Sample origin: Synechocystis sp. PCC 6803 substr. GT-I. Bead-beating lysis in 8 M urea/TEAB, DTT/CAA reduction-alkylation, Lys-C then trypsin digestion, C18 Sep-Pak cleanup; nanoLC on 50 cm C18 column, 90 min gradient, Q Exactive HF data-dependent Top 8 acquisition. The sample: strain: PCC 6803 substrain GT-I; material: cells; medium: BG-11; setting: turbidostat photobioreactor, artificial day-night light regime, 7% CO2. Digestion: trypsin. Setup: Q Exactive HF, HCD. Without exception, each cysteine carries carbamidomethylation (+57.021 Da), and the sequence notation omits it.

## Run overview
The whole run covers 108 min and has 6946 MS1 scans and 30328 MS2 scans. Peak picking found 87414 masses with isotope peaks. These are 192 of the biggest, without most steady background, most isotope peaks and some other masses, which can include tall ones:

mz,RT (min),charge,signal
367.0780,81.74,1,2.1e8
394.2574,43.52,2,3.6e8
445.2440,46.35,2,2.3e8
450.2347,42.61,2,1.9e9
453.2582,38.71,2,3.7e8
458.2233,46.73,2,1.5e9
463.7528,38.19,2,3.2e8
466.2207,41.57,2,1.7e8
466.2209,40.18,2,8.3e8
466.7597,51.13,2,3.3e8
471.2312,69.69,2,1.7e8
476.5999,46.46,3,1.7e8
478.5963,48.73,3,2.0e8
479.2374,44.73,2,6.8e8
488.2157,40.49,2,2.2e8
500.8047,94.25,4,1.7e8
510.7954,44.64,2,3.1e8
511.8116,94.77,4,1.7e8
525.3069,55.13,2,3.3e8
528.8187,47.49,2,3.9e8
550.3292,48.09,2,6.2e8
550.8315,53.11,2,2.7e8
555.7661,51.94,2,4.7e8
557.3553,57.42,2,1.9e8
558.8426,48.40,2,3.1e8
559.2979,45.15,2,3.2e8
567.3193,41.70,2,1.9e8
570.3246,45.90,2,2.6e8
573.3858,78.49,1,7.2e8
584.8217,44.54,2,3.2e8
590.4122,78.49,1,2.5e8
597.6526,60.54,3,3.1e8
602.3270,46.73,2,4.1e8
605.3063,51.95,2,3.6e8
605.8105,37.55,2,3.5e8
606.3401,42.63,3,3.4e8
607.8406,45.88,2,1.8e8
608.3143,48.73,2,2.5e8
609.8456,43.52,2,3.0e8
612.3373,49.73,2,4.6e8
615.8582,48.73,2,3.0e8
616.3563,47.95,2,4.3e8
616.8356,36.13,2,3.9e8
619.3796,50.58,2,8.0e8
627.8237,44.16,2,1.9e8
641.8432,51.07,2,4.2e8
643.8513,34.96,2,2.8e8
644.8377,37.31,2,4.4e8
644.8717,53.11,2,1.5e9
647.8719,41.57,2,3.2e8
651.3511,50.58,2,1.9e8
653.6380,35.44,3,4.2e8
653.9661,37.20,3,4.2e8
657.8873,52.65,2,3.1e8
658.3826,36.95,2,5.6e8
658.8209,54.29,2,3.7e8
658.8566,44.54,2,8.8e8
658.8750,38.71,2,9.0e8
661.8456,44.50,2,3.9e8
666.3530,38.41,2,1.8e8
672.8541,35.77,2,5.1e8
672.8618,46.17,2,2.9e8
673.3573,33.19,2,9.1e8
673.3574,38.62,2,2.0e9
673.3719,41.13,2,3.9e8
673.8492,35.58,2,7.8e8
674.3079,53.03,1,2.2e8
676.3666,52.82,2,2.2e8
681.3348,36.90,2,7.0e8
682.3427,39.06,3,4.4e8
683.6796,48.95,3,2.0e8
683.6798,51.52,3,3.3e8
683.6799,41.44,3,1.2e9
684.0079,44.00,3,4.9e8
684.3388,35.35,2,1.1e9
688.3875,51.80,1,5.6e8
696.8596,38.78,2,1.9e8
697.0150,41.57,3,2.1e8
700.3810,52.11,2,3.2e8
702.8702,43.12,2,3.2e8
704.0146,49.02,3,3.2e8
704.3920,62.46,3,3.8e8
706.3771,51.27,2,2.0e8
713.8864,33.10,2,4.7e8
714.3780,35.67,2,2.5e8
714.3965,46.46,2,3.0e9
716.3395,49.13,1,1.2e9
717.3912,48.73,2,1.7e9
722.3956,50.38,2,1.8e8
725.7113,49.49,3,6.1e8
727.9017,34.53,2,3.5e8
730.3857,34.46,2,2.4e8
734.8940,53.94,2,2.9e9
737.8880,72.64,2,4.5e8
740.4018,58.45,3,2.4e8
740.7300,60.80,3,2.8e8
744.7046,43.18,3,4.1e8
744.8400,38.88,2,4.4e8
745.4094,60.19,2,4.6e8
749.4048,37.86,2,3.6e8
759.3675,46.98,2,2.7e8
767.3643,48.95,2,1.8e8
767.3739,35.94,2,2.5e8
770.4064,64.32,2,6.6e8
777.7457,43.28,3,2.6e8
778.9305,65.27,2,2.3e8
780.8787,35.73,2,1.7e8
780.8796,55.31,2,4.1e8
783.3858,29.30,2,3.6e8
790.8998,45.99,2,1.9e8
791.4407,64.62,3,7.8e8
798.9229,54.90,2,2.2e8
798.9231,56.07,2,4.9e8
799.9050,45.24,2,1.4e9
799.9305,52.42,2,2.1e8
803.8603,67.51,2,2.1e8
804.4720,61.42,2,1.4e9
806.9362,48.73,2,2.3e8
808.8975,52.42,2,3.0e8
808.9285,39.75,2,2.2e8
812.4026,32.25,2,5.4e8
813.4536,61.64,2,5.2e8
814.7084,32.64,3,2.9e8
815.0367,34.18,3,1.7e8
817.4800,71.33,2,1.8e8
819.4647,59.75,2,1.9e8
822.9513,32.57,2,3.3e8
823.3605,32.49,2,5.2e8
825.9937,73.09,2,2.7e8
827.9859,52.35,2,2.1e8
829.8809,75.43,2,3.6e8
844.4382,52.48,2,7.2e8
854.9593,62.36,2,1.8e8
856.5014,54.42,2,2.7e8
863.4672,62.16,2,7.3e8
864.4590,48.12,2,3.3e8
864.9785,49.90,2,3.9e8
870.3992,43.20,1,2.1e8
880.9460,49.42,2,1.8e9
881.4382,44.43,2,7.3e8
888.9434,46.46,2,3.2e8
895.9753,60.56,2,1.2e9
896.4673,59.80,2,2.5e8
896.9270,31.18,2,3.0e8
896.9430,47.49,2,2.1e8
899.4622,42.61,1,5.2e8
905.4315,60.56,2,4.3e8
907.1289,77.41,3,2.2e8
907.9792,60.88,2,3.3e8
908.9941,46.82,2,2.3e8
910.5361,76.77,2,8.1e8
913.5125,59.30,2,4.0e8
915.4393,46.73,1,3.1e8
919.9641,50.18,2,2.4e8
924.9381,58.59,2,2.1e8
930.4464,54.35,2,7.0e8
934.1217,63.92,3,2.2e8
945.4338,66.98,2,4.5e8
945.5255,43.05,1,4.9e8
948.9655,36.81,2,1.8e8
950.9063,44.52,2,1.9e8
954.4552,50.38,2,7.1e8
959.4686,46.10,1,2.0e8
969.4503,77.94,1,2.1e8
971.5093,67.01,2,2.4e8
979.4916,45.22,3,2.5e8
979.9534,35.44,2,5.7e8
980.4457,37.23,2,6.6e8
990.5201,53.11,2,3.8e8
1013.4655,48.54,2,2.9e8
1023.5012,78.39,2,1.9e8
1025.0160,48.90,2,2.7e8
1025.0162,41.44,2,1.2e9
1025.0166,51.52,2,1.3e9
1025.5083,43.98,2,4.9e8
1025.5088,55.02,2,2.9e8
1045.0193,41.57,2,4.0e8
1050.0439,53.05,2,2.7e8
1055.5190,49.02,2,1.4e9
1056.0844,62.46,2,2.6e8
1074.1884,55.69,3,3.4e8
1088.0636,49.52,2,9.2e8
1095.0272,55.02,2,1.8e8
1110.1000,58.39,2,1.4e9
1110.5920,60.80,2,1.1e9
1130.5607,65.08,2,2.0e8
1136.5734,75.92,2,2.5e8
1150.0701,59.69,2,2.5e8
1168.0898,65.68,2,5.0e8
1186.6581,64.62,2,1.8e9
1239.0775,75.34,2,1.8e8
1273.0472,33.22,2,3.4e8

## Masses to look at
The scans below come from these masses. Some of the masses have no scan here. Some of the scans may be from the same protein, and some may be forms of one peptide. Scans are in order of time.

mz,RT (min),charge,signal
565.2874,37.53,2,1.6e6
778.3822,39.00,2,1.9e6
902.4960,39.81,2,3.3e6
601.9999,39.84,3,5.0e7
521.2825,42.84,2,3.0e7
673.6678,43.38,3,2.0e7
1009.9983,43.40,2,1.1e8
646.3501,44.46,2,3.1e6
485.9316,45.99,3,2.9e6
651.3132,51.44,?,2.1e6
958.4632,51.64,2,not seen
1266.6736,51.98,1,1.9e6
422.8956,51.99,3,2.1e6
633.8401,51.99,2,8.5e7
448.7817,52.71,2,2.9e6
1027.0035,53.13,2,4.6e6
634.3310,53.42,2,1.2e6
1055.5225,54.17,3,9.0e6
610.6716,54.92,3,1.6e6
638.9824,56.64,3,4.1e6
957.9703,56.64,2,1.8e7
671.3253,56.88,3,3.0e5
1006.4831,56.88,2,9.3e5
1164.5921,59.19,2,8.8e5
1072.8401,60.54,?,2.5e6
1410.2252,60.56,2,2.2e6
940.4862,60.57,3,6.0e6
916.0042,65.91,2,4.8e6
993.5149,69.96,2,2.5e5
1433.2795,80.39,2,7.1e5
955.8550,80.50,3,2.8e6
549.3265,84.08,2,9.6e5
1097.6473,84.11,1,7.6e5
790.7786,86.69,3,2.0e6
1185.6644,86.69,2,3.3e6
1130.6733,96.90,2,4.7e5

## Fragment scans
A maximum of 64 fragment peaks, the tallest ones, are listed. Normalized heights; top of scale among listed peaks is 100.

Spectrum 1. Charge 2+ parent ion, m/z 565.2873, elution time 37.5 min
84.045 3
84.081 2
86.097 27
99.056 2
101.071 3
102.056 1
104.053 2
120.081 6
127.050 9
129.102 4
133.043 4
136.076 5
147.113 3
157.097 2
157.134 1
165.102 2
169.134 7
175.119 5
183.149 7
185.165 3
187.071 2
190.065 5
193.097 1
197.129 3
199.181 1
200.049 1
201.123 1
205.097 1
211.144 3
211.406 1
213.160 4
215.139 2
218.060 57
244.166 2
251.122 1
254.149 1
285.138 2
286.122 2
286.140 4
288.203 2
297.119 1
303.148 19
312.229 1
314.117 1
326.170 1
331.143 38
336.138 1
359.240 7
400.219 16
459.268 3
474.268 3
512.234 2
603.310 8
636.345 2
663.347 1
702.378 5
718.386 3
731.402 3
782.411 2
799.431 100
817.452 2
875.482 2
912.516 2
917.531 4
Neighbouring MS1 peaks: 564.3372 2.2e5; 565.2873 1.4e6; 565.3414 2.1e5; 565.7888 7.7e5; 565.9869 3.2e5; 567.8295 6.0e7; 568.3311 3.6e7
Peptide: CGIPVEN(deam)AIR
Confidence in the match: 0.99
From: Chaperone protein DnaK2 (dnaK2, P22358)
Fragment annotation: 84.05 = imm(E-18) | 86.10 = imm(L/I) | 102.06 = imm(E) | 133.04 = a1 | 169.13 = internal PV-28 | 175.12 = y1 | 183.15 = internal IP-28 | 187.07 = internal N(deam)A | 190.07 = a2 | 197.13 = internal PV | 200.05 = b2-18 | 211.14 = internal IP | 218.06 = b2 | 288.20 = y2 | 303.15 = a3 | 326.17 = internal PVE | 331.14 = b3 | 359.24 = y3 | 400.22 = y7^2 | 474.27 = y4 | 512.23 = internal PVEN(deam)A | 603.31 = y5 | 702.38 = y6 | 782.41 = y7-17 | 799.43 = y7 | 912.52 = y8

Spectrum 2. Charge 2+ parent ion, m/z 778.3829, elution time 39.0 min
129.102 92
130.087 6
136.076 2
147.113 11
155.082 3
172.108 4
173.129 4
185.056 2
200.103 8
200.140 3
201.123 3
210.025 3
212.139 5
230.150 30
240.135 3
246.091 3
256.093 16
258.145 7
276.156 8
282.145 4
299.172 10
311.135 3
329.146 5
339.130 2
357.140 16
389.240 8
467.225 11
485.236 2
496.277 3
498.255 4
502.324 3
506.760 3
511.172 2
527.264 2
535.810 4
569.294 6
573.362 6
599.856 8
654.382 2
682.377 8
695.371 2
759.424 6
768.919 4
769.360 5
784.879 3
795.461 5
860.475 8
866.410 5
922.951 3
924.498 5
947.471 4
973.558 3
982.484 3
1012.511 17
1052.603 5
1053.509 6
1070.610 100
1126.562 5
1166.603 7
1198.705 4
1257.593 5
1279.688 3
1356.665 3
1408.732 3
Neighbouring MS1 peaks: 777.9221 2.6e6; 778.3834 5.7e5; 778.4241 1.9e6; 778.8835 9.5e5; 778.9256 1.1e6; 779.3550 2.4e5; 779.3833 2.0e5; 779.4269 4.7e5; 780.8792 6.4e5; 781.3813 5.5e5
Peptide: QAVMNPGNTFYSVK
Confidence in the match: 0.90
From: Chaperone protein DnaK2 (dnaK2, P22358)
Fragment annotation: 129.10 = y1-18 | 130.09 = y1-17 | 136.08 = imm(Y) | 147.11 = y1 | 172.11 = a2 | 200.10 = b2 | 282.15 = b3-17 | 299.17 = b3 | 496.28 = y4 | 506.76 = y9^2 | 1012.51 = y9 | 1126.56 = y10 | 1257.59 = y11 | 1356.67 = y12

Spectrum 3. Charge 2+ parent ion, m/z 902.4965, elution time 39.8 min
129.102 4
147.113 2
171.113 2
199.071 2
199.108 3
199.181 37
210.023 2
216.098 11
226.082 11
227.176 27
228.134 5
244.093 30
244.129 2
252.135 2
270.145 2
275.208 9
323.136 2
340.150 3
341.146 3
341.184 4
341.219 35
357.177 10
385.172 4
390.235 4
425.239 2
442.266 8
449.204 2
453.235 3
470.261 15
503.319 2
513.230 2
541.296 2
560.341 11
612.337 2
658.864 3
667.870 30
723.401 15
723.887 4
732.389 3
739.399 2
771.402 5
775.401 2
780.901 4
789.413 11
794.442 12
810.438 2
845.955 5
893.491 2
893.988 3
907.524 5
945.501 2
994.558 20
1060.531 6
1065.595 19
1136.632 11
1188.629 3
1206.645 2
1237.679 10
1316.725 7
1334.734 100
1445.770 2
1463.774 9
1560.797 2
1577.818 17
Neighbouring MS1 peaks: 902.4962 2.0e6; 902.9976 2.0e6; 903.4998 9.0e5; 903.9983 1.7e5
Peptide: IINEPTAASLAYGLDKK
Confidence in the match: 0.99
From: Chaperone protein DnaK2 (dnaK2, P22358)
Fragment annotation: 129.10 = y1-18 | 147.11 = y1 | 171.11 = internal GL | 199.11 = internal PT | 199.18 = a2 | 216.10 = internal NE-28 | 226.08 = internal NE-18 | 227.18 = b2 | 228.13 = internal IN | 244.09 = internal NE | 244.13 = internal DK | 252.14 = internal PTA-18 | 270.15 = internal PTA | 275.21 = y2 | 323.14 = internal NEP-18 | 341.15 = internal NEP | 341.18 = internal PTAA | 341.22 = b3 | 357.18 = internal INE | 390.24 = y3 | 442.27 = a4 | 449.20 = internal YGLD | 453.24 = b4-17 | 470.26 = b4 | 503.32 = y4 | 541.30 = internal PTAASL | 560.34 = y5 | 658.86 = y13-18^2 | 667.87 = y13^2 | 723.40 = y6 | 732.39 = y14^2 | 739.40 = b7 | 780.90 = y15-17^2 | 789.41 = y15^2 | 794.44 = y7 | 810.44 = b8 | 845.96 = y16^2 | 893.49 = prec-18^2 | 893.99 = prec-17^2 | 907.52 = y8 | 994.56 = y9 | 1065.60 = y10 | 1136.63 = y11 | 1237.68 = y12 | 1316.73 = y13-18 | 1334.73 = y13 | 1445.77 = y14-18 | 1463.77 = y14 | 1560.80 = y15-17 | 1577.82 = y15

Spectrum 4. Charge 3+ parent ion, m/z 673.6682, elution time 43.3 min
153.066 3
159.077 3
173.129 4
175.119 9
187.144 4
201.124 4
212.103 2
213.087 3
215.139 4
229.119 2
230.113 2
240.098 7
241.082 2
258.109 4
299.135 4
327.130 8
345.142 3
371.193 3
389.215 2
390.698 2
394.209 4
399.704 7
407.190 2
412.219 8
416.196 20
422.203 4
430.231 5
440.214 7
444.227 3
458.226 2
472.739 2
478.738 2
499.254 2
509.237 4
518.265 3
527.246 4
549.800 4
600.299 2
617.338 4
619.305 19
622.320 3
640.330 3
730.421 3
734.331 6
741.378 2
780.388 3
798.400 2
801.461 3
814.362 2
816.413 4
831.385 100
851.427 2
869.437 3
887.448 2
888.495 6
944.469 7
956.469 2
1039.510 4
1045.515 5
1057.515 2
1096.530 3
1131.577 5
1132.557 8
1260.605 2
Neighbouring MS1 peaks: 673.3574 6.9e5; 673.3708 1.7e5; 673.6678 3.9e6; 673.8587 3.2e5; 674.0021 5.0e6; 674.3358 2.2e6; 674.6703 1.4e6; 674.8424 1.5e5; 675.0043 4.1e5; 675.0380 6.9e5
Peptide: EQSISITGASTLPDTEVDR
Confidence in the match: 0.99
From: Chaperone protein DnaK2 (dnaK2, P22358)
Fragment annotation: 159.08 = internal TG | 173.13 = internal SI-28 | 175.12 = y1 | 187.14 = internal IT-28 | 201.12 = internal SI | 213.09 = internal PD | 215.14 = internal IT | 229.12 = internal EV | 230.11 = a2 | 240.10 = b2-18 | 241.08 = b2-17 | 258.11 = b2 | 327.13 = b3-18 | 345.14 = b3 | 389.22 = y3 | 407.19 = y7-18^2 | 416.20 = y7^2 | 430.23 = a4 | 440.21 = b4-18 | 458.23 = b4 | 472.74 = y8^2 | 527.25 = b5-18 | 619.31 = y5 | 640.33 = b6-18 | 734.33 = y6 | 741.38 = b7-18 | 798.40 = b8-18 | 814.36 = y7-17 | 816.41 = b8 | 831.39 = y7 | 869.44 = b9-18 | 887.45 = b9 | 944.47 = y8 | 956.47 = b10-18 | 1045.52 = y9 | 1057.52 = b11-18 | 1132.56 = y10 | 1260.61 = y12

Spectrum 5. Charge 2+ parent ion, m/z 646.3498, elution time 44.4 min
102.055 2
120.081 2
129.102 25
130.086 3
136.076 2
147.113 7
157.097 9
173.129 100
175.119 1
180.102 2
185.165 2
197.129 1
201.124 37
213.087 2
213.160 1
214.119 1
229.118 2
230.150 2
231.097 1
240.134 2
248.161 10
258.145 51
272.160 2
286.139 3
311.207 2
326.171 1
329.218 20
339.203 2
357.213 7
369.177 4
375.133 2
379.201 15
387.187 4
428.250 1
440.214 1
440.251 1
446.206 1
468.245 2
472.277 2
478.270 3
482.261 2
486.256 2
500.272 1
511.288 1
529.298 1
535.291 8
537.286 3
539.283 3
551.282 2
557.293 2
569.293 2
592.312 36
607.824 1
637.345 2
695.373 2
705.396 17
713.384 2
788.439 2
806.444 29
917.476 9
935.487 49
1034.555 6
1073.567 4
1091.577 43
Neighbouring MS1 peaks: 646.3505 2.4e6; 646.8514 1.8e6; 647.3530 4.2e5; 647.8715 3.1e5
Peptide: SLGVETLGGVMTK
Confidence in the match: 0.99
From: Chaperone protein DnaK2 (dnaK2, P22358)
Fragment annotation: 102.06 = imm(E) | 129.10 = y1-18 | 130.09 = y1-17 | 147.11 = y1 | 157.10 = internal GV | 173.13 = a2 | 201.12 = b2 | 213.09 = internal ET-18 | 214.12 = internal GGV | 229.12 = internal VE | 230.15 = a3 | 231.10 = internal ET | 240.13 = b3-18 | 248.16 = y2 | 258.15 = b3 | 272.16 = internal TLG | 286.14 = internal GVE | 329.22 = a4 | 339.20 = b4-18 | 357.21 = b4 | 379.20 = y3 | 387.19 = internal GVET | 468.25 = y9^2 | 478.27 = y4 | 486.26 = b5 | 535.29 = y5 | 537.29 = y11-18^2 | 569.29 = b6-18 | 592.31 = y6 | 637.35 = prec-18^2 | 705.40 = y7 | 788.44 = y8-18 | 806.44 = y8 | 917.48 = y9-18 | 935.49 = y9 | 1034.56 = y10 | 1073.57 = y11-18 | 1091.58 = y11

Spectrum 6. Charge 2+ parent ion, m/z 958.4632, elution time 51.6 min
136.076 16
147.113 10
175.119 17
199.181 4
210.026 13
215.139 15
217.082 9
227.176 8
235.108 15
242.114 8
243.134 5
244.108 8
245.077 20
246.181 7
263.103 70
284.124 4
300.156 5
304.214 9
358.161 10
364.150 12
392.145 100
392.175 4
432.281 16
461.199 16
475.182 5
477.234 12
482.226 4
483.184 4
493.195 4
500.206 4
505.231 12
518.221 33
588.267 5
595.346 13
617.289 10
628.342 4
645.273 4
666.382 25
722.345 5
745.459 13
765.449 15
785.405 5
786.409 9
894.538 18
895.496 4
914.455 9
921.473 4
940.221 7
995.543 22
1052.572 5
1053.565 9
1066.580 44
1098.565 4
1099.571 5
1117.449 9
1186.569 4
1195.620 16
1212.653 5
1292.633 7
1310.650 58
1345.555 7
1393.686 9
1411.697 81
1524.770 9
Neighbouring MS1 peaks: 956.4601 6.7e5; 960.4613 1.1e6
Peptide: FDEITN(deam)EATEVAYSVVK
Confidence in the match: 0.99
From: Chaperone protein DnaK2 (dnaK2, P22358)
Fragment annotation: 136.08 = imm(Y) | 147.11 = y1 | 215.14 = internal IT | 217.08 = internal TN(deam) | 235.11 = a2 | 243.13 = internal EI | 245.08 = internal DE | 246.18 = y2 | 263.10 = b2 | 300.16 = internal EVA | 358.16 = internal DEI | 364.15 = a3 | 392.15 = b3 | 432.28 = y4 | 477.23 = a4 | 505.23 = b4 | 588.27 = b5-18 | 595.35 = y5 | 666.38 = y6 | 765.45 = y7 | 995.54 = y9 | 1066.58 = y10 | 1195.62 = y11 | 1292.63 = y12-18 | 1310.65 = y12 | 1393.69 = y13-18 | 1411.70 = y13 | 1524.77 = y14

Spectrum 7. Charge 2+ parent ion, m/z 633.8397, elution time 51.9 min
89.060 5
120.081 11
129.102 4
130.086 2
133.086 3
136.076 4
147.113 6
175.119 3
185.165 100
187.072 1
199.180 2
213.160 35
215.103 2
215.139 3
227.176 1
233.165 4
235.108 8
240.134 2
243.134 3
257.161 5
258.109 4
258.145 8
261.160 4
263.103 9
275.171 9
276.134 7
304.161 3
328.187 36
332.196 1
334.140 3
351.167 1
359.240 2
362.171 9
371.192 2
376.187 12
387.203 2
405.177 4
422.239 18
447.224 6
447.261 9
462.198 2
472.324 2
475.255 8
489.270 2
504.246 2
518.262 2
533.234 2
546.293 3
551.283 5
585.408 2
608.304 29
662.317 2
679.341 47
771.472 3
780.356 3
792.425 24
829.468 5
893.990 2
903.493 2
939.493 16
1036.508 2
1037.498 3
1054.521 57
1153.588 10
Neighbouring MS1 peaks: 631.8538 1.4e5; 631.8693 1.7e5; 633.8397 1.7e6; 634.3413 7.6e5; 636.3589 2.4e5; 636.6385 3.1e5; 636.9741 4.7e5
Peptide: IVDFLAGEFQK
Confidence in the match: 0.99
From: Chaperone protein DnaK2 (dnaK2, P22358)
Fragment annotation: 120.08 = imm(F) | 129.10 = y1-18 | 130.09 = y1-17 | 147.11 = y1 | 185.17 = a2 | 187.07 = internal GE | 213.16 = b2 | 215.10 = internal VD | 233.17 = internal FL-28 | 235.11 = internal DF-28 | 257.16 = y2-18 | 258.11 = internal AGE | 258.15 = y2-17 | 261.16 = internal FL | 263.10 = internal DF | 275.17 = y2 | 276.13 = internal FQ | 328.19 = b3 | 332.20 = internal FLA | 334.14 = internal GEF | 362.17 = internal VDF | 371.19 = internal LAGE | 376.19 = internal DFL | 405.18 = internal EFQ | 422.24 = y3 | 447.22 = internal DFLA | 447.26 = a4 | 462.20 = internal GEFQ | 475.26 = b4 | 551.28 = y4 | 608.30 = y5 | 662.32 = y6-17 | 679.34 = y6 | 792.43 = y7 | 939.49 = y8 | 1036.51 = y9-18 | 1037.50 = y9-17 | 1054.52 = y9 | 1153.59 = y10

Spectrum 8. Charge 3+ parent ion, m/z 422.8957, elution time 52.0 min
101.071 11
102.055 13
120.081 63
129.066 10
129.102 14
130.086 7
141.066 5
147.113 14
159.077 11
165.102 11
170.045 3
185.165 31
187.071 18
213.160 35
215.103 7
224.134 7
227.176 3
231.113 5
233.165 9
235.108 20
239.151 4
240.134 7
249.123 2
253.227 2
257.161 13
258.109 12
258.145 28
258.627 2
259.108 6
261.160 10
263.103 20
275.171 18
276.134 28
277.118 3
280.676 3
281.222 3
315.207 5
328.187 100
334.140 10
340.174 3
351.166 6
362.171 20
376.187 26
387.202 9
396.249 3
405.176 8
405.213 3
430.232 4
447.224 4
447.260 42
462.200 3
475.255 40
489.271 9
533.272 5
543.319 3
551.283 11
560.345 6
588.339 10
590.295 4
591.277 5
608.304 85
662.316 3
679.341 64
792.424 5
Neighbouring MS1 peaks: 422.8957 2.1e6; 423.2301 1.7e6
Same neutral mass as scan 7, in a different charge state and at about the same time. Shared peaks include that scan's b3, b4, y1, y2, y4, y5, y6 and y7.
Peptide: IVDFLAGEFQK
Confidence in the match: 0.99
From: Chaperone protein DnaK2 (dnaK2, P22358)
Fragment annotation: 101.07 = imm(Q) | 102.06 = imm(E) | 120.08 = imm(F) | 129.07 = internal AG | 129.10 = y1-18 | 130.09 = y1-17 | 147.11 = y1 | 159.08 = internal GE-28 | 185.17 = a2 | 187.07 = internal GE | 213.16 = b2 | 215.10 = internal VD | 233.17 = internal FL-28 | 235.11 = internal DF-28 | 249.12 = internal EF-28 | 257.16 = y2-18 | 258.11 = internal AGE | 258.15 = y2-17 | 259.11 = internal EF-18 | 261.16 = internal FL | 263.10 = internal DF | 275.17 = y2 | 276.13 = internal FQ | 277.12 = internal EF | 328.19 = b3 | 334.14 = internal GEF | 340.17 = y6^2 | 362.17 = internal VDF | 376.19 = internal DFL | 405.18 = internal EFQ | 405.21 = y3-17 | 447.22 = internal DFLA | 447.26 = a4 | 462.20 = internal GEFQ | 475.26 = b4 | 533.27 = y4-18 | 551.28 = y4 | 560.35 = a5 | 588.34 = b5 | 590.30 = y5-18 | 591.28 = y5-17 | 608.30 = y5 | 662.32 = y6-17 | 679.34 = y6 | 792.42 = y7

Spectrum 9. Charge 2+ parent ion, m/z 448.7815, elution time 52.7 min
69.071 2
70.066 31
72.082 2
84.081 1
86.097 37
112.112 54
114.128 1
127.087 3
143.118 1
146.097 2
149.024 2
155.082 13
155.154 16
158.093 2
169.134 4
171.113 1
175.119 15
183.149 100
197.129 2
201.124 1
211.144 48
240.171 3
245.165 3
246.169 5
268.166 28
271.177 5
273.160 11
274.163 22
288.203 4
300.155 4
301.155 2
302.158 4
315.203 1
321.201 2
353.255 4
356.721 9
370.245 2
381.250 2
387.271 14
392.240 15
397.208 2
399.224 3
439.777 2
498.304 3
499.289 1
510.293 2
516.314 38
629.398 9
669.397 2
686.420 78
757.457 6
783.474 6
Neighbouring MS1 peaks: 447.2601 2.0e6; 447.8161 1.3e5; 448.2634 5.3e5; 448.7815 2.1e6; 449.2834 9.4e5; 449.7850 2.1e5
Peptide: (+26)-IAGIEVLR
Confidence in the match: 0.60
Next best: (+26)-IAGLEVLR, probability 0.25; none of these, probability 0.15
These differ only by I and L, which have the same mass.
From: Chaperone protein DnaK2 (dnaK2, P22358) (or a close relative)
Fragment annotation (top candidate): 72.08 = imm(V) | 86.10 = imm(L/I) | 112.11 = a1 | 143.12 = internal GI-28 | 158.09 = y1-17 | 171.11 = internal GI | 175.12 = y1 | 183.15 = a2 | 211.14 = b2 | 240.17 = a3 | 268.17 = b3 | 271.18 = y2-17 | 288.20 = y2 | 300.16 = internal GIE | 315.20 = y5^2 | 353.26 = a4 | 370.25 = y3-17 | 381.25 = b4 | 387.27 = y3 | 399.22 = internal GIEV | 439.78 = prec-18^2 | 498.30 = y4-18 | 499.29 = y4-17 | 510.29 = b5 | 516.31 = y4 | 629.40 = y5 | 669.40 = y6-17 | 686.42 = y6 | 757.46 = y7

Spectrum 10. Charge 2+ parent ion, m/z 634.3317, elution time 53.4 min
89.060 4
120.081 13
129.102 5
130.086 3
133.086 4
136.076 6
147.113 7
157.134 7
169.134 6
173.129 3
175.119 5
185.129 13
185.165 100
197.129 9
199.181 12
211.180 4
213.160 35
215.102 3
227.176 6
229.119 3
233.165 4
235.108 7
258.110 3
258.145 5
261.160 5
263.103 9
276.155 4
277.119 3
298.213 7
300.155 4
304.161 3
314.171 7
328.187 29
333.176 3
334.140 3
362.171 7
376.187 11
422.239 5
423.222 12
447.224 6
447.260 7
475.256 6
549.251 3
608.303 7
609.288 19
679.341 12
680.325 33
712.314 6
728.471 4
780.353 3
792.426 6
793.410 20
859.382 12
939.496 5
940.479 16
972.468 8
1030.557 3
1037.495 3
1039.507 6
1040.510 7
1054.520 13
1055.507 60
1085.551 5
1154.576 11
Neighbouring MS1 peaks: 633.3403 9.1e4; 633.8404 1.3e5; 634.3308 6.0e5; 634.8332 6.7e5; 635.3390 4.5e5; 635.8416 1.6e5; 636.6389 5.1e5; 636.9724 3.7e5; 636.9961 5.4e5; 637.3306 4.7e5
Compared with scan 8, this peptide measures about 0.98 Da heavier. The peaks in common include scan 8's b2, b3, b4 and y1. Moved by the same mass: that scan's y2 to 276.16, y5 to 609.29, y6 to 680.33, y7 to 793.41.
Peptide: IVDFLAGEFQ(deam)K
Confidence in the match: 0.99
From: Chaperone protein DnaK2 (dnaK2, P22358)
Fragment annotation: 120.08 = imm(F) | 129.10 = y1-18 | 130.09 = y1-17 | 147.11 = y1 | 157.13 = internal LA-28 | 185.13 = internal LA | 185.17 = a2 | 213.16 = b2 | 215.10 = internal VD | 233.17 = internal FL-28 | 235.11 = internal DF-28 | 258.11 = internal AGE | 258.15 = y2-18 | 261.16 = internal FL | 263.10 = internal DF | 276.16 = y2 | 277.12 = internal EF | 328.19 = b3 | 334.14 = internal GEF | 362.17 = internal VDF | 376.19 = internal DFL | 423.22 = y3 | 447.22 = internal DFLA | 447.26 = a4 | 475.26 = b4 | 609.29 = y5 | 680.33 = y6 | 793.41 = y7 | 940.48 = y8 | 1037.50 = y9-18 | 1055.51 = y9 | 1154.58 = y10

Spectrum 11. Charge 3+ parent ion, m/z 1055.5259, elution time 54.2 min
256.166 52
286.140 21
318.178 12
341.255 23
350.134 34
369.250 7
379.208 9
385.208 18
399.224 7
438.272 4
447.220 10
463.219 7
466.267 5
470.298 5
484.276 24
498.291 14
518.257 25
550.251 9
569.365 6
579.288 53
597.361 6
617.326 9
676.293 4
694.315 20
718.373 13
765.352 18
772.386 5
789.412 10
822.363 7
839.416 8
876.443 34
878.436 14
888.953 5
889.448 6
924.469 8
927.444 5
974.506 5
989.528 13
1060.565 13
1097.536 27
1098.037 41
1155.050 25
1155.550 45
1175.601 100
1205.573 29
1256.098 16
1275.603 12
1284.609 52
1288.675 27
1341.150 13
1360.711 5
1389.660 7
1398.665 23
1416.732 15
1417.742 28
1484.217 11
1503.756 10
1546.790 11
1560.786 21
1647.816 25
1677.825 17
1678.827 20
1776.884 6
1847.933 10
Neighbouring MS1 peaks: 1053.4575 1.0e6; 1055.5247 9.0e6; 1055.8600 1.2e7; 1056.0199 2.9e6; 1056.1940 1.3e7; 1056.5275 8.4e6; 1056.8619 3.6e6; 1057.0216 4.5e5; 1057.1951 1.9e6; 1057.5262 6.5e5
Peptide: VVGIDLGTTN(deam)SCVAVMEGGKPTVIAN(deam)AEGFR
Confidence in the match: 0.98
From: Chaperone protein DnaK2 (dnaK2, P22358)
Fragment annotation: 256.17 = b3 | 286.14 = internal GID | 341.26 = a4 | 369.25 = b4 | 379.21 = y3 | 385.21 = internal VGID | 399.22 = internal GIDL | 466.27 = b5-18 | 484.28 = b5 | 569.37 = a6 | 579.29 = y5 | 597.36 = b6 | 694.32 = y6 | 765.35 = y7 | 839.42 = y16^2 | 878.44 = y8 | 888.95 = y17^2 | 889.45 = y17^2 iso1 | 924.47 = y18^2 | 1097.54 = y21^2 | 1098.04 = y21^2 iso1 | 1155.05 = y22^2 | 1155.55 = y22^2 iso1 | 1175.60 = y11 | 1205.57 = y23^2 | 1256.10 = y24^2 | 1275.60 = y25-18^2 | 1284.61 = y25^2 | 1341.15 = y26^2 | 1360.71 = y13 | 1389.66 = y27-18^2 | 1398.67 = y27^2 | 1417.74 = y14 | 1546.79 = y15 | 1677.83 = y16 | 1678.83 = y16 iso1 | 1776.88 = y17 | 1847.93 = y18

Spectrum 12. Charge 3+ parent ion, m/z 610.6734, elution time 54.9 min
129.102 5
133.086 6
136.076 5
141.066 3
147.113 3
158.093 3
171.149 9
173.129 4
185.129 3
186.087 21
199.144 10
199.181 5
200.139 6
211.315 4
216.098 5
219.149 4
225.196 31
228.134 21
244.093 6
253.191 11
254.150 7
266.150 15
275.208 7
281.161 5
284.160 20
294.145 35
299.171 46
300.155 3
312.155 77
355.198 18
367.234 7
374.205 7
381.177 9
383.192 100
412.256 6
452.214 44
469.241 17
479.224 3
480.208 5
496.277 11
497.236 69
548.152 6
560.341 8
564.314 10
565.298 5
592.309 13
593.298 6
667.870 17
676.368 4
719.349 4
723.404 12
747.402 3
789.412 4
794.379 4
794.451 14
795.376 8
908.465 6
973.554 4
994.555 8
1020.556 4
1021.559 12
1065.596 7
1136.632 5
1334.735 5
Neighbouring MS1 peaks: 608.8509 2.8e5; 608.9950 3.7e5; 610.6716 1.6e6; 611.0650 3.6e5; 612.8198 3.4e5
Compared with scan 3, this peptide measures about 26.02 Da heavier. Recurring here: scan 3's y5, y6, y9, y10, y11, y13, y13^2 and y15^2. Shifted by that mass: that scan's b2 to 253.19, b3 to 367.23, b4 to 496.28.
Peptide: (+26)-IINEPTAASLAYGLDKK
Confidence in the match: 0.85
Next best: none of these, probability 0.15
From: Chaperone protein DnaK2 (dnaK2, P22358)
Fragment annotation: 129.10 = y1-18 | 136.08 = imm(Y) | 147.11 = y1 | 225.20 = a2 | 253.19 = b2 | 275.21 = y2 | 367.23 = b3 | 496.28 = b4 | 560.34 = y5 | 667.87 = y13^2 | 676.37 = b6-18 | 723.40 = y6 | 747.40 = b7-18 | 789.41 = y15^2 | 994.56 = y9 | 1065.60 = y10 | 1136.63 = y11 | 1334.74 = y13

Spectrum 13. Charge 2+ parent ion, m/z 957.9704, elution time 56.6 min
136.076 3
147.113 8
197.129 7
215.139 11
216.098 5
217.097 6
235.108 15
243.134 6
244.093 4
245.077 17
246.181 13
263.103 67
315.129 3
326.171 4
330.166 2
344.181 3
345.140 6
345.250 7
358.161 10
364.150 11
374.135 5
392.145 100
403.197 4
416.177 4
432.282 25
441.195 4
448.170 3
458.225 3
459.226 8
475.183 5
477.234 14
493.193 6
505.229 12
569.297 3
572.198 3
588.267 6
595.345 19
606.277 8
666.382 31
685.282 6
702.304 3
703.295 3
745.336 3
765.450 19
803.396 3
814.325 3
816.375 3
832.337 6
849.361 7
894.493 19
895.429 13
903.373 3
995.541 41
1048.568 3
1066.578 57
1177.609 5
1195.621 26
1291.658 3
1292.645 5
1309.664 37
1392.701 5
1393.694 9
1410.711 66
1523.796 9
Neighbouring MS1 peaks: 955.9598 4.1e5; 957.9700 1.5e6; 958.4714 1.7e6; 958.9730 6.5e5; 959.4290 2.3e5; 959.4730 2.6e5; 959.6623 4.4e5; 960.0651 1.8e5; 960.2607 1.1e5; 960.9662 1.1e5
Relative to scan 6, this peptide measures about 0.99 Da lighter. The peaks in common include that scan's y2, y4, y5, y6, y7, y9, y10 and y11. Shifted by that mass: that scan's y12 to 1309.66, y13 to 1410.71, y14 to 1523.80.
Peptide: FDEITNEATEVAYSVVK
Confidence in the match: 0.99
From: Chaperone protein DnaK2 (dnaK2, P22358)
Fragment annotation: 136.08 = imm(Y) | 147.11 = y1 | 197.13 = internal IT-18 | 215.14 = internal IT | 216.10 = internal TN | 235.11 = a2 | 243.13 = internal EI | 244.09 = internal NE | 245.08 = internal DE | 246.18 = y2 | 263.10 = b2 | 315.13 = internal NEA | 326.17 = internal EIT-18 | 330.17 = internal TEV | 344.18 = internal EIT | 345.14 = internal TNE | 345.25 = y3 | 358.16 = internal DEI | 364.15 = a3 | 374.14 = b3-18 | 392.15 = b3 | 416.18 = internal TNEA | 432.28 = y4 | 458.23 = internal EITN | 477.23 = a4 | 505.23 = b4 | 588.27 = b5-18 | 595.35 = y5 | 606.28 = b5 | 666.38 = y6 | 702.30 = b6-18 | 703.30 = b6-17 | 765.45 = y7 | 832.34 = b7-17 | 849.36 = b7 | 894.49 = y8 | 903.37 = b8-17 | 995.54 = y9 | 1048.57 = y10-18 | 1066.58 = y10 | 1177.61 = y11-18 | 1195.62 = y11 | 1291.66 = y12-18 | 1292.65 = y12-17 | 1309.66 = y12 | 1392.70 = y13-18 | 1393.69 = y13-17 | 1410.71 = y13 | 1523.80 = y14

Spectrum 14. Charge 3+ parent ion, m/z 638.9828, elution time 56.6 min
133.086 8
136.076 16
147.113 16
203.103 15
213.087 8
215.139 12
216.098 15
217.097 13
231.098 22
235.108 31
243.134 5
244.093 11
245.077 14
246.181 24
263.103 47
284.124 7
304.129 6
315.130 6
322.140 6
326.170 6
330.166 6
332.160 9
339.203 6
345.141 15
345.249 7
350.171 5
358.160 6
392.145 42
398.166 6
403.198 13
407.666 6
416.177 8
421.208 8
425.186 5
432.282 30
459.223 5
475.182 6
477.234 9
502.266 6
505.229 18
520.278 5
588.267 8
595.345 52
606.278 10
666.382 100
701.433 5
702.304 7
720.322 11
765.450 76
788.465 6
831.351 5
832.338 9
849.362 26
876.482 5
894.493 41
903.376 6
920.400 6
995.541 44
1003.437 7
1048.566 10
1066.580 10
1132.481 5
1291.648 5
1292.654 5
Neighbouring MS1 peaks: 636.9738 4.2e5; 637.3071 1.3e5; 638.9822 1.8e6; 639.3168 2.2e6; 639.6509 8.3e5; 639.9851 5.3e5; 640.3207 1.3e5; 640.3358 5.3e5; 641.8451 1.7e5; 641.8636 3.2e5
Same neutral mass as scan 13, in a different charge state and at about the same time. Shared peaks include that scan's y3, y4, y5, y6, y7, y8, y9 and y10.
Peptide: FDEITNEATEVAYSVVK
Confidence in the match: 0.99
From: Chaperone protein DnaK2 (dnaK2, P22358)
Fragment annotation: 136.08 = imm(Y) | 147.11 = y1 | 203.10 = internal TE-28 | 213.09 = internal TE-18 | 215.14 = internal IT | 216.10 = internal TN | 231.10 = internal TE | 235.11 = a2 | 243.13 = internal EI | 244.09 = internal NE | 245.08 = internal DE | 246.18 = y2 | 263.10 = b2 | 304.13 = internal AYS-18 | 315.13 = internal NEA | 322.14 = internal AYS | 330.17 = internal TEV | 332.16 = internal YSV-18 | 345.14 = internal TNE | 345.25 = y3 | 350.17 = internal YSV | 358.16 = internal DEI | 392.15 = b3 | 416.18 = internal TNEA | 421.21 = internal VAYS | 432.28 = y4 | 477.23 = a4 | 505.23 = b4 | 588.27 = b5-18 | 595.35 = y5 | 606.28 = b5 | 666.38 = y6 | 702.30 = b6-18 | 720.32 = b6 | 765.45 = y7 | 831.35 = b7-18 | 832.34 = b7-17 | 849.36 = b7 | 876.48 = y8-18 | 894.49 = y8 | 903.38 = b8-17 | 920.40 = b8 | 995.54 = y9 | 1003.44 = b9-18 | 1048.57 = y10-18 | 1066.58 = y10 | 1132.48 = b10-18 | 1291.65 = y12-18 | 1292.65 = y12-18 iso1

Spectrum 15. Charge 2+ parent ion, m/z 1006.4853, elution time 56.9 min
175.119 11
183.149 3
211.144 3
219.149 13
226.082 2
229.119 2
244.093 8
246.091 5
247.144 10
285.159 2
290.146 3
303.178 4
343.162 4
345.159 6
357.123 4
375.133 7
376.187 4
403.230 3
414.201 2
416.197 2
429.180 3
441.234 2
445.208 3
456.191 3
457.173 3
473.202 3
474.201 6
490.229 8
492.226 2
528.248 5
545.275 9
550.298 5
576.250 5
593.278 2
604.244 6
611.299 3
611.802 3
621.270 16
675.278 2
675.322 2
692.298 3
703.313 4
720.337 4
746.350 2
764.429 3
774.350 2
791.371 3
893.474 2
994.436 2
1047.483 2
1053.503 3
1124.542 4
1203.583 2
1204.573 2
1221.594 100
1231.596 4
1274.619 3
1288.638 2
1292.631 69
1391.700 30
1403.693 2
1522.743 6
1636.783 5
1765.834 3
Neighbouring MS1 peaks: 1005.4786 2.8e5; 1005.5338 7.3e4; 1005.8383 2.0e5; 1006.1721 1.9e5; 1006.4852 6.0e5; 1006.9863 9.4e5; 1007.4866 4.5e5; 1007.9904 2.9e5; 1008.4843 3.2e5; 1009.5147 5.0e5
Peptide: FVENMVAPACETLFLDR
Confidence in the match: 0.99
From: Slr1818 protein (slr1818, P73706)
Fragment annotation: 175.12 = y1 | 219.15 = a2 | 226.08 = internal EN-18 | 229.12 = internal VE | 244.09 = internal EN | 246.09 = internal NM | 247.14 = b2 | 290.15 = y2 | 343.16 = internal VEN | 345.16 = internal NMV | 357.12 = internal ENM-18 | 375.13 = internal ENM | 376.19 = b3 | 403.23 = y3 | 416.20 = internal NMVA | 473.20 = b4-17 | 474.20 = internal VENM | 490.23 = b4 | 550.30 = y4 | 593.28 = a5 | 604.24 = b5-17 | 611.30 = y10^2 | 611.80 = y10^2 iso1 | 621.27 = b5 | 703.31 = b6-17 | 720.34 = b6 | 764.43 = y6 | 774.35 = b7-17 | 791.37 = b7 | 893.47 = y7 | 1053.50 = y8 | 1124.54 = y9 | 1203.58 = y10-18 | 1204.57 = y10-17 | 1221.59 = y10 | 1274.62 = y11-18 | 1292.63 = y11 | 1391.70 = y12 | 1522.74 = y13 | 1636.78 = y14 | 1765.83 = y15

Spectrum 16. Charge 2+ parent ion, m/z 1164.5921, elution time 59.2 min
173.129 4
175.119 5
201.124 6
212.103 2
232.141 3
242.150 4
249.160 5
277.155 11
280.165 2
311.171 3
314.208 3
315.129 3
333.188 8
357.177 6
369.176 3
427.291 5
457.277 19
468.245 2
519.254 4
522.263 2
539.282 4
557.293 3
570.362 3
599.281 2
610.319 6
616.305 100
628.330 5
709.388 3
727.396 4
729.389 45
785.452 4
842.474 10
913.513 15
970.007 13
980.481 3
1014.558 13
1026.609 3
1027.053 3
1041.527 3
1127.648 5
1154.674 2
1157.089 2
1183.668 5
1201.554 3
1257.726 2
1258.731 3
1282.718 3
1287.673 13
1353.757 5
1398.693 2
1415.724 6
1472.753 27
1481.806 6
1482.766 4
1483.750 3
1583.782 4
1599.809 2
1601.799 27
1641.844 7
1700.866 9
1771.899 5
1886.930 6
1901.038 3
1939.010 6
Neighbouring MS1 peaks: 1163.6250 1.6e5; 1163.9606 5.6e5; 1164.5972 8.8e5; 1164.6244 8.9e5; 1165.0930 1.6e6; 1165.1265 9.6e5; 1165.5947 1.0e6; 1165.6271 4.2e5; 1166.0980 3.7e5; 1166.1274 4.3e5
Peptide: SILQDAVEGQCLTAILPGETGR
Confidence in the match: 0.99
From: Slr0935 protein (slr0935, P74300)
Fragment annotation: 173.13 = a2 | 175.12 = y1 | 201.12 = b2 | 232.14 = y2 | 242.15 = internal LQ | 314.21 = b3 | 315.13 = internal QDA | 333.19 = y3 | 357.18 = internal LQD | 519.25 = y5 | 539.28 = b5-18 | 557.29 = b5 | 599.28 = y6-17 | 610.32 = b6-18 | 616.31 = y6 | 628.33 = b6 | 709.39 = b7-18 | 727.40 = b7 | 729.39 = y7 | 842.47 = y8 | 913.51 = y9 | 1014.56 = y10 | 1041.53 = b10 | 1127.65 = y11 | 1201.55 = b11 | 1287.67 = y12 | 1415.72 = y13 | 1472.75 = y14 | 1583.78 = y15-18 | 1599.81 = b15 | 1601.80 = y15 | 1700.87 = y16 | 1771.90 = y17 | 1886.93 = y18
Further peaks fit a co-eluting peptide: YLLPSICGAAQQLQSQLPNVK/2 at m/z 1164.62, with 277.16 = b2 | 457.28 = y4 | 570.36 = y5 | 785.45 = y7 | 1282.72 = y11 | 1353.76 = y12 | 1481.81 = y14 | 1641.84 = y15 | 1939.01 = y18

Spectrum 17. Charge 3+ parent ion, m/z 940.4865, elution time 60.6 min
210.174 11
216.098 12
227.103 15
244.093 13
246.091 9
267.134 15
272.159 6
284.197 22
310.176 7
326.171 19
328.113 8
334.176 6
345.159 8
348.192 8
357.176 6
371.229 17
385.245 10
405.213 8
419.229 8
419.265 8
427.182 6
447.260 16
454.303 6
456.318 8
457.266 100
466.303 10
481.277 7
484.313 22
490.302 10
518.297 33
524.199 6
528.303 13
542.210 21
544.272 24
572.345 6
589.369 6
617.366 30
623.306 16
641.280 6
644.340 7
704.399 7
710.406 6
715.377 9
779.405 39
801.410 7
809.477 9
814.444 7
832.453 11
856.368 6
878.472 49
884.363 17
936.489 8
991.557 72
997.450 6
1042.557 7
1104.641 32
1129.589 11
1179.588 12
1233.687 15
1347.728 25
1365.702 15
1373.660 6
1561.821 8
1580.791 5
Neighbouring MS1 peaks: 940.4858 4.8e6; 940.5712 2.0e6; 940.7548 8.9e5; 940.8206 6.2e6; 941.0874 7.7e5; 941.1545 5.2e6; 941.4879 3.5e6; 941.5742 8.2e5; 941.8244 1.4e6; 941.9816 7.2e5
Peptide: AVLYAVSQPDDVDVNEIIVRPTASTF
Confidence in the match: 0.99
From: Slr0315 protein (slr0315, Q55922)
Fragment annotation: 216.10 = internal SQ | 244.09 = internal NE | 267.13 = y2 | 284.20 = b3 | 328.11 = internal PDD | 334.18 = internal YAV | 348.19 = internal LYA | 357.18 = internal NEI | 419.27 = a4 | 427.18 = internal PDDV | 447.26 = b4 | 490.30 = a5 | 518.30 = b5 | 542.21 = internal PDDVD | 589.37 = a6 | 617.37 = b6 | 623.31 = y6 | 641.28 = internal PDDVDV | 704.40 = b7 | 779.41 = y7 | 814.44 = b8-18 | 832.45 = b8 | 878.47 = y8 | 991.56 = y9 | 1104.64 = y10 | 1233.69 = y11 | 1347.73 = y12 | 1365.70 = y25-18^2 | 1373.66 = b13 | 1561.82 = y14

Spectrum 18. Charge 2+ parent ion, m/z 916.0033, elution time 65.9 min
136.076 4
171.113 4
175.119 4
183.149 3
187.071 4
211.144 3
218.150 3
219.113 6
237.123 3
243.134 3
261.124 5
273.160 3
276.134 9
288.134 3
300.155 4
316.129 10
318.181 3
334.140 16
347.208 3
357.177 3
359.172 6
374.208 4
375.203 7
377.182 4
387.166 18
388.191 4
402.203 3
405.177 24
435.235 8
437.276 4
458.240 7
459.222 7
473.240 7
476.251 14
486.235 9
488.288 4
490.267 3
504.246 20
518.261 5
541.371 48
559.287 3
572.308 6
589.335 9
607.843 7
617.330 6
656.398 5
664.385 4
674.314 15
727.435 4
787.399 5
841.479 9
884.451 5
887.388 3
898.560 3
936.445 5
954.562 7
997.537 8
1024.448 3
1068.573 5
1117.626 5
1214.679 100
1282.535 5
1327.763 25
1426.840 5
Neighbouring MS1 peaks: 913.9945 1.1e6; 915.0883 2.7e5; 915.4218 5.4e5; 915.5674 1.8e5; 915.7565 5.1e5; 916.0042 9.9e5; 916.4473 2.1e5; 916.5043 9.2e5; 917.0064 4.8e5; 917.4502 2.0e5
Peptide: EGFAVLPYINADPLLAK
Confidence in the match: 0.99
From: Bifunctional protein ThiO/ThiG (thiO/thiG, Q55710)
Fragment annotation: 136.08 = imm(Y) | 171.11 = internal AV | 183.15 = internal LP-28 | 187.07 = b2 | 211.14 = internal LP | 218.15 = y2 | 219.11 = internal FA | 261.12 = internal PY | 276.13 = internal GFA | 316.13 = b3-18 | 318.18 = internal FAV | 334.14 = b3 | 374.21 = internal LPY | 375.20 = internal GFAV | 377.18 = a4 | 387.17 = b4-18 | 405.18 = b4 | 476.25 = a5 | 486.24 = b5-18 | 504.25 = b5 | 541.37 = y5 | 559.29 = internal PYINA | 589.34 = a6 | 607.84 = y11^2 | 617.33 = b6 | 656.40 = y6 | 664.39 = y12^2 | 674.31 = internal PYINAD | 727.44 = y7 | 841.48 = y8 | 954.56 = y9 | 1117.63 = y10 | 1214.68 = y11 | 1327.76 = y12 | 1426.84 = y13

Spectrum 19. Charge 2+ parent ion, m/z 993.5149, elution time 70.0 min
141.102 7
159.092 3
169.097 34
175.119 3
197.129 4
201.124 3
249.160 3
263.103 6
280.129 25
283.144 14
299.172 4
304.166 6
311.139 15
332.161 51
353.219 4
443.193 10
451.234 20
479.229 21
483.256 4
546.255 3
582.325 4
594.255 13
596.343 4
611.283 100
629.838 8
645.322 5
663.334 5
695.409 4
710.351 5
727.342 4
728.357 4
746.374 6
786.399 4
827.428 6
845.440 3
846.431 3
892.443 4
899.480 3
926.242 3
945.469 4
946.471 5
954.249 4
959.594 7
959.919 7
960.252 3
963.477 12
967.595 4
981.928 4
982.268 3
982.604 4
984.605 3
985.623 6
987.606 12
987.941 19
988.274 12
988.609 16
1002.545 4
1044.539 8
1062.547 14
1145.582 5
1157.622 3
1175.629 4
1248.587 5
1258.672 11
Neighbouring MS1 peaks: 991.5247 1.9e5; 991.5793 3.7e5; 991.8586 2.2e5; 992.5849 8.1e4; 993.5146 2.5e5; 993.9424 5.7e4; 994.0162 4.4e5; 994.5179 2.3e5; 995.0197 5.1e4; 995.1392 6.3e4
Peptide: YLGETVTQAVITVPAYFN
Confidence in the match: 0.99
From: Chaperone protein DnaK2 (dnaK2, P22358)
Fragment annotation: 249.16 = a2 | 263.10 = y2-17 | 280.13 = y2 | 299.17 = internal QAV | 332.16 = internal PAY | 443.19 = y3 | 479.23 = internal PAYF | 546.26 = b5-18 | 594.26 = y5-17 | 611.28 = y5 | 645.32 = b6-18 | 663.33 = b6 | 710.35 = y6 | 746.37 = b7-18 | 892.44 = b8 | 945.47 = b9-18 | 946.47 = b9-18 iso1 | 963.48 = b9 | 1044.54 = b10-18 | 1062.55 = b10 | 1157.62 = b11-18 | 1175.63 = b11 | 1258.67 = b12-18

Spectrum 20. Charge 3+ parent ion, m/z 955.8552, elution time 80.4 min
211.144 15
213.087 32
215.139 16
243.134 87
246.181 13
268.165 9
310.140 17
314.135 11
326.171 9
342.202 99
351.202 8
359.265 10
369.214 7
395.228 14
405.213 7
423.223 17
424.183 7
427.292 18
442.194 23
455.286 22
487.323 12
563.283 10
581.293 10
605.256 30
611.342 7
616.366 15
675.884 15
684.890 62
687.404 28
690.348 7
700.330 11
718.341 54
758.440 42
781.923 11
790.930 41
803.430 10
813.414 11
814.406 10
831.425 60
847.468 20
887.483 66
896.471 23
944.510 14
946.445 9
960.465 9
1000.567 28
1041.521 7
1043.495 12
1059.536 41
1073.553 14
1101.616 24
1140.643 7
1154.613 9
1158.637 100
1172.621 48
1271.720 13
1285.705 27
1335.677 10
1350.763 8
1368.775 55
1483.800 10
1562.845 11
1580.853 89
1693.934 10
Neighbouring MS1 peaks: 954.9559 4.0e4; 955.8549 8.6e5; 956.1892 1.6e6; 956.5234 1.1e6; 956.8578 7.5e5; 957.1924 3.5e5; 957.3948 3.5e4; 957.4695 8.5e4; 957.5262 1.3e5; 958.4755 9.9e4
Peptide: LEVIPDTQYLLPDPIGTLEAAEQLVK
Confidence in the match: 0.99
From: Bifunctional protein ThiO/ThiG (thiO/thiG, Q55710)
Fragment annotation: 211.14 = internal IP | 213.09 = internal PD | 215.14 = a2 | 243.13 = b2 | 246.18 = y2 | 268.17 = internal PIG | 310.14 = internal PDP | 314.14 = internal PDT | 326.17 = internal IPD | 342.20 = b3 | 359.27 = y3 | 369.21 = internal PIGT | 405.21 = internal QYL | 423.22 = internal LPDP | 427.29 = a4 | 442.19 = internal PDTQ | 455.29 = b4 | 487.32 = y4 | 581.29 = internal PDPIGT | 605.26 = internal PDTQY | 611.34 = internal PIGTLE | 616.37 = y5 | 675.88 = y13-18^2 | 684.89 = y13^2 | 687.40 = y6 | 718.34 = internal PDTQYL | 758.44 = y7 | 781.92 = y15-18^2 | 790.93 = y15^2 | 847.47 = y16^2 | 887.48 = y8 | 896.47 = b8 | 1000.57 = y9 | 1041.52 = b9-18 | 1059.54 = b9 | 1101.62 = y10 | 1154.61 = b10-18 | 1158.64 = y11 | 1172.62 = b10 | 1271.72 = y12 | 1285.71 = b11 | 1350.76 = y13-18 | 1368.78 = y13 | 1483.80 = y14 | 1562.85 = y15-18 | 1580.85 = y15 | 1693.93 = y16

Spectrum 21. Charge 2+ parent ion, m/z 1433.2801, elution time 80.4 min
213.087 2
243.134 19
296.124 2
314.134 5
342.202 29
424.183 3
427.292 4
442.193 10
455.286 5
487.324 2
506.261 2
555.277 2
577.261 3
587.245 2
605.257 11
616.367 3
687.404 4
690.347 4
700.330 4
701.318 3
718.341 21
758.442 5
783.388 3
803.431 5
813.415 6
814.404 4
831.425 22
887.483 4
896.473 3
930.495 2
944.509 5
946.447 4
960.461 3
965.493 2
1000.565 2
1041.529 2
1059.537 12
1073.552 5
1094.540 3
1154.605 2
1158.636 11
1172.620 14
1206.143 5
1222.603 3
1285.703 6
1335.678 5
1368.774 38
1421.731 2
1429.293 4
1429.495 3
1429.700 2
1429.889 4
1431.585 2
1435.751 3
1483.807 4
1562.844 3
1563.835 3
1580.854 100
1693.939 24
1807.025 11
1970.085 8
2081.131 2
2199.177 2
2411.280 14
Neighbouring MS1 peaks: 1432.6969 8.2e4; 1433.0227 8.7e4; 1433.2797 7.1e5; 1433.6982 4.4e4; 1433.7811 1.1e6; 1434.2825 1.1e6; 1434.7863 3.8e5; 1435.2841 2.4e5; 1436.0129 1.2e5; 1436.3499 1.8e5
Same neutral mass as scan 20, at another charge and at about the same time. Shared peaks include that scan's y7, y8, y9, y11, y13, y14, y15 and y16.
Peptide: LEVIPDTQYLLPDPIGTLEAAEQLVK
Confidence in the match: 0.99
From: Bifunctional protein ThiO/ThiG (thiO/thiG, Q55710)
Fragment annotation: 213.09 = internal PD | 243.13 = b2 | 296.12 = internal PDT-18 | 314.13 = internal PDT | 342.20 = b3 | 427.29 = a4 | 442.19 = internal PDTQ | 455.29 = b4 | 487.32 = y4 | 506.26 = internal TQYL | 605.26 = internal PDTQY | 616.37 = y5 | 687.40 = y6 | 718.34 = internal PDTQYL | 758.44 = y7 | 887.48 = y8 | 896.47 = b8 | 1000.57 = y9 | 1041.53 = b9-18 | 1059.54 = b9 | 1154.61 = b10-18 | 1158.64 = y11 | 1172.62 = b10 | 1206.14 = y22^2 | 1285.70 = b11 | 1368.77 = y13 | 1483.81 = y14 | 1562.84 = y15-18 | 1563.84 = y15-17 | 1580.85 = y15 | 1693.94 = y16 | 1807.03 = y17 | 1970.09 = y18 | 2081.13 = y19-17 | 2199.18 = y20 | 2411.28 = y22

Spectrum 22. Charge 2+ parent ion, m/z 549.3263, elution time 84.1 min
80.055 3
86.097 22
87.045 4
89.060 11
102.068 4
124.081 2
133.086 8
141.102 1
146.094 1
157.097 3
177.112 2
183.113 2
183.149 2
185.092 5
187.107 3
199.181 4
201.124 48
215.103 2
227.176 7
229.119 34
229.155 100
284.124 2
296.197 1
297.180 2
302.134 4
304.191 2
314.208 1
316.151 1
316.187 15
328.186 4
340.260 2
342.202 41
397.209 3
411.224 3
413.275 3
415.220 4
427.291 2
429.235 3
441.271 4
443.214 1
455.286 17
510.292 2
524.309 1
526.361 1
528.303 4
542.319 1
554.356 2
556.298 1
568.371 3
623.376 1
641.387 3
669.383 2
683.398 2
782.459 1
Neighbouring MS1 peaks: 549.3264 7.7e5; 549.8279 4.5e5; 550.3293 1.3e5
Peptide: DILLLDVSPL
Confidence in the match: 0.99
From: Chaperone protein DnaK2 (dnaK2, P22358)
Fragment annotation: 86.10 = imm(L/I) | 157.10 = internal SP-28 | 185.09 = internal SP | 187.11 = internal VS | 199.18 = internal IL-28 | 201.12 = a2 | 215.10 = internal DV | 227.18 = internal IL | 229.12 = b2 | 229.16 = y2 | 284.12 = internal DVS-18 | 302.13 = internal DVS | 314.21 = a3 | 316.19 = y3 | 328.19 = internal LDV | 340.26 = internal ILL | 342.20 = b3 | 415.22 = internal LDVS | 427.29 = a4 | 441.27 = internal LLDV | 455.29 = b4 | 568.37 = b5 | 683.40 = b6 | 782.46 = b7

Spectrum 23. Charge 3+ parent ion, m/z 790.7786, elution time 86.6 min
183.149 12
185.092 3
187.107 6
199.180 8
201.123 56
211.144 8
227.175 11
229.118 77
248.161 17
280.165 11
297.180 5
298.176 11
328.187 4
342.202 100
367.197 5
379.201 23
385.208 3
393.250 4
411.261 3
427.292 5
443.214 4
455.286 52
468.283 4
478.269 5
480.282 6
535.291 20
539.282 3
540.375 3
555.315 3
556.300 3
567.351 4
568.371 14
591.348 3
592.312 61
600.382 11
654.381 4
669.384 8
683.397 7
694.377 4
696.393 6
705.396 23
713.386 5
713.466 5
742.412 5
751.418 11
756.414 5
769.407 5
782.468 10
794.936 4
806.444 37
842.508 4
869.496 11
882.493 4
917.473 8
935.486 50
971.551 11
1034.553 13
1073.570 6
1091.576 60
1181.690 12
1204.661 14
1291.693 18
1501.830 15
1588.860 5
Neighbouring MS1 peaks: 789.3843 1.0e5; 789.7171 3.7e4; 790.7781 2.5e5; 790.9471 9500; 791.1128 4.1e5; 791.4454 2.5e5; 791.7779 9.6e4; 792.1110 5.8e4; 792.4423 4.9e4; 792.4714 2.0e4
Against scan 5, this peptide measures about 1078.63 Da heavier. Shared peaks include that scan's y4, y5, y6, y7, y8, y9, y10 and y11.
Peptide: DILLLDVSPLSLGVETLGGVMTK
Confidence in the match: 0.99
From: Chaperone protein DnaK2 (dnaK2, P22358)
Fragment annotation: 183.15 = internal PL-28 | 185.09 = internal SP | 187.11 = internal VS | 199.18 = internal IL-28 | 201.12 = a2 | 211.14 = internal PL | 227.18 = internal IL | 229.12 = b2 | 248.16 = y2 | 280.17 = internal SPL-18 | 298.18 = internal SPL | 328.19 = internal LDV | 342.20 = b3 | 379.20 = y3 | 385.21 = internal SPLS | 411.26 = internal PLSL | 427.29 = a4 | 455.29 = b4 | 468.28 = internal PLSLG | 478.27 = y4 | 535.29 = y5 | 540.38 = a5 | 567.35 = internal PLSLGV | 568.37 = b5 | 592.31 = y6 | 683.40 = b6 | 694.38 = y14-17^2 | 705.40 = y7 | 742.41 = y15-18^2 | 751.42 = y15^2 | 782.47 = b7 | 794.94 = y16^2 | 806.44 = y8 | 869.50 = b8 | 917.47 = y9-18 | 935.49 = y9 | 1034.55 = y10 | 1073.57 = y11-18 | 1091.58 = y11 | 1204.66 = y12 | 1291.69 = y13 | 1501.83 = y15 | 1588.86 = y16

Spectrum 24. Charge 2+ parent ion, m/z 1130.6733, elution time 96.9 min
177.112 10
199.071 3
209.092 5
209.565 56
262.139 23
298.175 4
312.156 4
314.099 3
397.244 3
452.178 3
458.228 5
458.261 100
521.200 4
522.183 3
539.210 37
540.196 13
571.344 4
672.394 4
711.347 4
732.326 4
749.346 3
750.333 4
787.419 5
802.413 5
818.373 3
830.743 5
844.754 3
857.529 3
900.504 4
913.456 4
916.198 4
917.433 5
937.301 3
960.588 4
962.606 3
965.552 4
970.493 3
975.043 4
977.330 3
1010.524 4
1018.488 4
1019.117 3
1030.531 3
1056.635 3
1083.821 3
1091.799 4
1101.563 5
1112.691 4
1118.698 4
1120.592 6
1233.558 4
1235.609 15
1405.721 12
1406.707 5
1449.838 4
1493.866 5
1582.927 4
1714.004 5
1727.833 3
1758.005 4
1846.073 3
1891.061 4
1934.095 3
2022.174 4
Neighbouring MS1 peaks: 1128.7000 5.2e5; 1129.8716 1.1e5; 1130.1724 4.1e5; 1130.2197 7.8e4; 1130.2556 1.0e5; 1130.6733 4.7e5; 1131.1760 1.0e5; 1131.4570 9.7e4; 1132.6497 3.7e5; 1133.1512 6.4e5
Peptide: not identified

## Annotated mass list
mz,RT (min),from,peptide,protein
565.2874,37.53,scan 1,CGIPVEN(deam)AIR,dnaK2
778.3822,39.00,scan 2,QAVMNPGNTFYSVK,dnaK2
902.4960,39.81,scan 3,IINEPTAASLAYGLDKK,dnaK2
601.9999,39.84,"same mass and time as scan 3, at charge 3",IINEPTAASLAYGLDKK,dnaK2
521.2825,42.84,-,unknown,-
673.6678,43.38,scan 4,EQSISITGASTLPDTEVDR,dnaK2
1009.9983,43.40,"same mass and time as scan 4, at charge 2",EQSISITGASTLPDTEVDR,dnaK2
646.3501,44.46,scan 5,SLGVETLGGVMTK,dnaK2
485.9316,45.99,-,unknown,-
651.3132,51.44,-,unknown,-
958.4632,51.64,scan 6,FDEITN(deam)EATEVAYSVVK,dnaK2
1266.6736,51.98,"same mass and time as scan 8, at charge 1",IVDFLAGEFQK,dnaK2
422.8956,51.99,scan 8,IVDFLAGEFQK,dnaK2
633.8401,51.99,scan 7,IVDFLAGEFQK,dnaK2
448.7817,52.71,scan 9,(+26)-IAGIEVLR (I or L uncertain),dnaK2 (or a close relative)
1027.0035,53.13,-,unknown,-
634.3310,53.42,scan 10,IVDFLAGEFQ(deam)K,dnaK2
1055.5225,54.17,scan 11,VVGIDLGTTN(deam)SCVAVMEGGKPTVIAN(deam)AEGFR,dnaK2
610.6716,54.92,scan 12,(+26)-IINEPTAASLAYGLDKK,dnaK2
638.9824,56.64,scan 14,FDEITNEATEVAYSVVK,dnaK2
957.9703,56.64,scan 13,FDEITNEATEVAYSVVK,dnaK2
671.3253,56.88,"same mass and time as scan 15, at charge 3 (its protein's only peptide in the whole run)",FVENMVAPACETLFLDR,Slr1818 protein (P73706) (rests on one peptide)
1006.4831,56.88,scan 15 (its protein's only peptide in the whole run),FVENMVAPACETLFLDR,Slr1818 protein (P73706) (rests on one peptide)
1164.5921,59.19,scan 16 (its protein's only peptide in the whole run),SILQDAVEGQCLTAILPGETGR,Slr0935 protein (P74300) (rests on one peptide)
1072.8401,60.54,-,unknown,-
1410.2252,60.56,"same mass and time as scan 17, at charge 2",AVLYAVSQPDDVDVNEIIVRPTASTF,Slr0315 protein (Q55922)
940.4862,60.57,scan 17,AVLYAVSQPDDVDVNEIIVRPTASTF,Slr0315 protein (Q55922)
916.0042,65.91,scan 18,EGFAVLPYINADPLLAK,thiO/thiG
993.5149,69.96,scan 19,YLGETVTQAVITVPAYFN,dnaK2
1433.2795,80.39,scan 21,LEVIPDTQYLLPDPIGTLEAAEQLVK,thiO/thiG
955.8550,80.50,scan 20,LEVIPDTQYLLPDPIGTLEAAEQLVK,thiO/thiG
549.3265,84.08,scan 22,DILLLDVSPL,dnaK2
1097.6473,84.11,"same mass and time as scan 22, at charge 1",DILLLDVSPL,dnaK2
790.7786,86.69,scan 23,DILLLDVSPLSLGVETLGGVMTK,dnaK2
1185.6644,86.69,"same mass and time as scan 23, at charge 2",DILLLDVSPLSLGVETLGGVMTK,dnaK2
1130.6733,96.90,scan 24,unknown,-

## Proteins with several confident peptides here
- Scans 1, 2, 3, 4, 5, 6, 7, 8, 9, 10, 11, 12, 13, 14, 19, 22 and 23: 12 peptides of Chaperone protein DnaK2 (dnaK2, P22358). These scans cover residues 4-34, 57-70, 77-93, 130-147, 160-184, 231-241, 311-320, 383-405 and 491-509 of its 636 residues. 1 of the peptides could also come from a close relative.
- Scans 18, 20 and 21: 2 peptides of Bifunctional protein ThiO/ThiG (thiO/thiG, Q55710). These scans cover residues 499-541 of its 656 residues.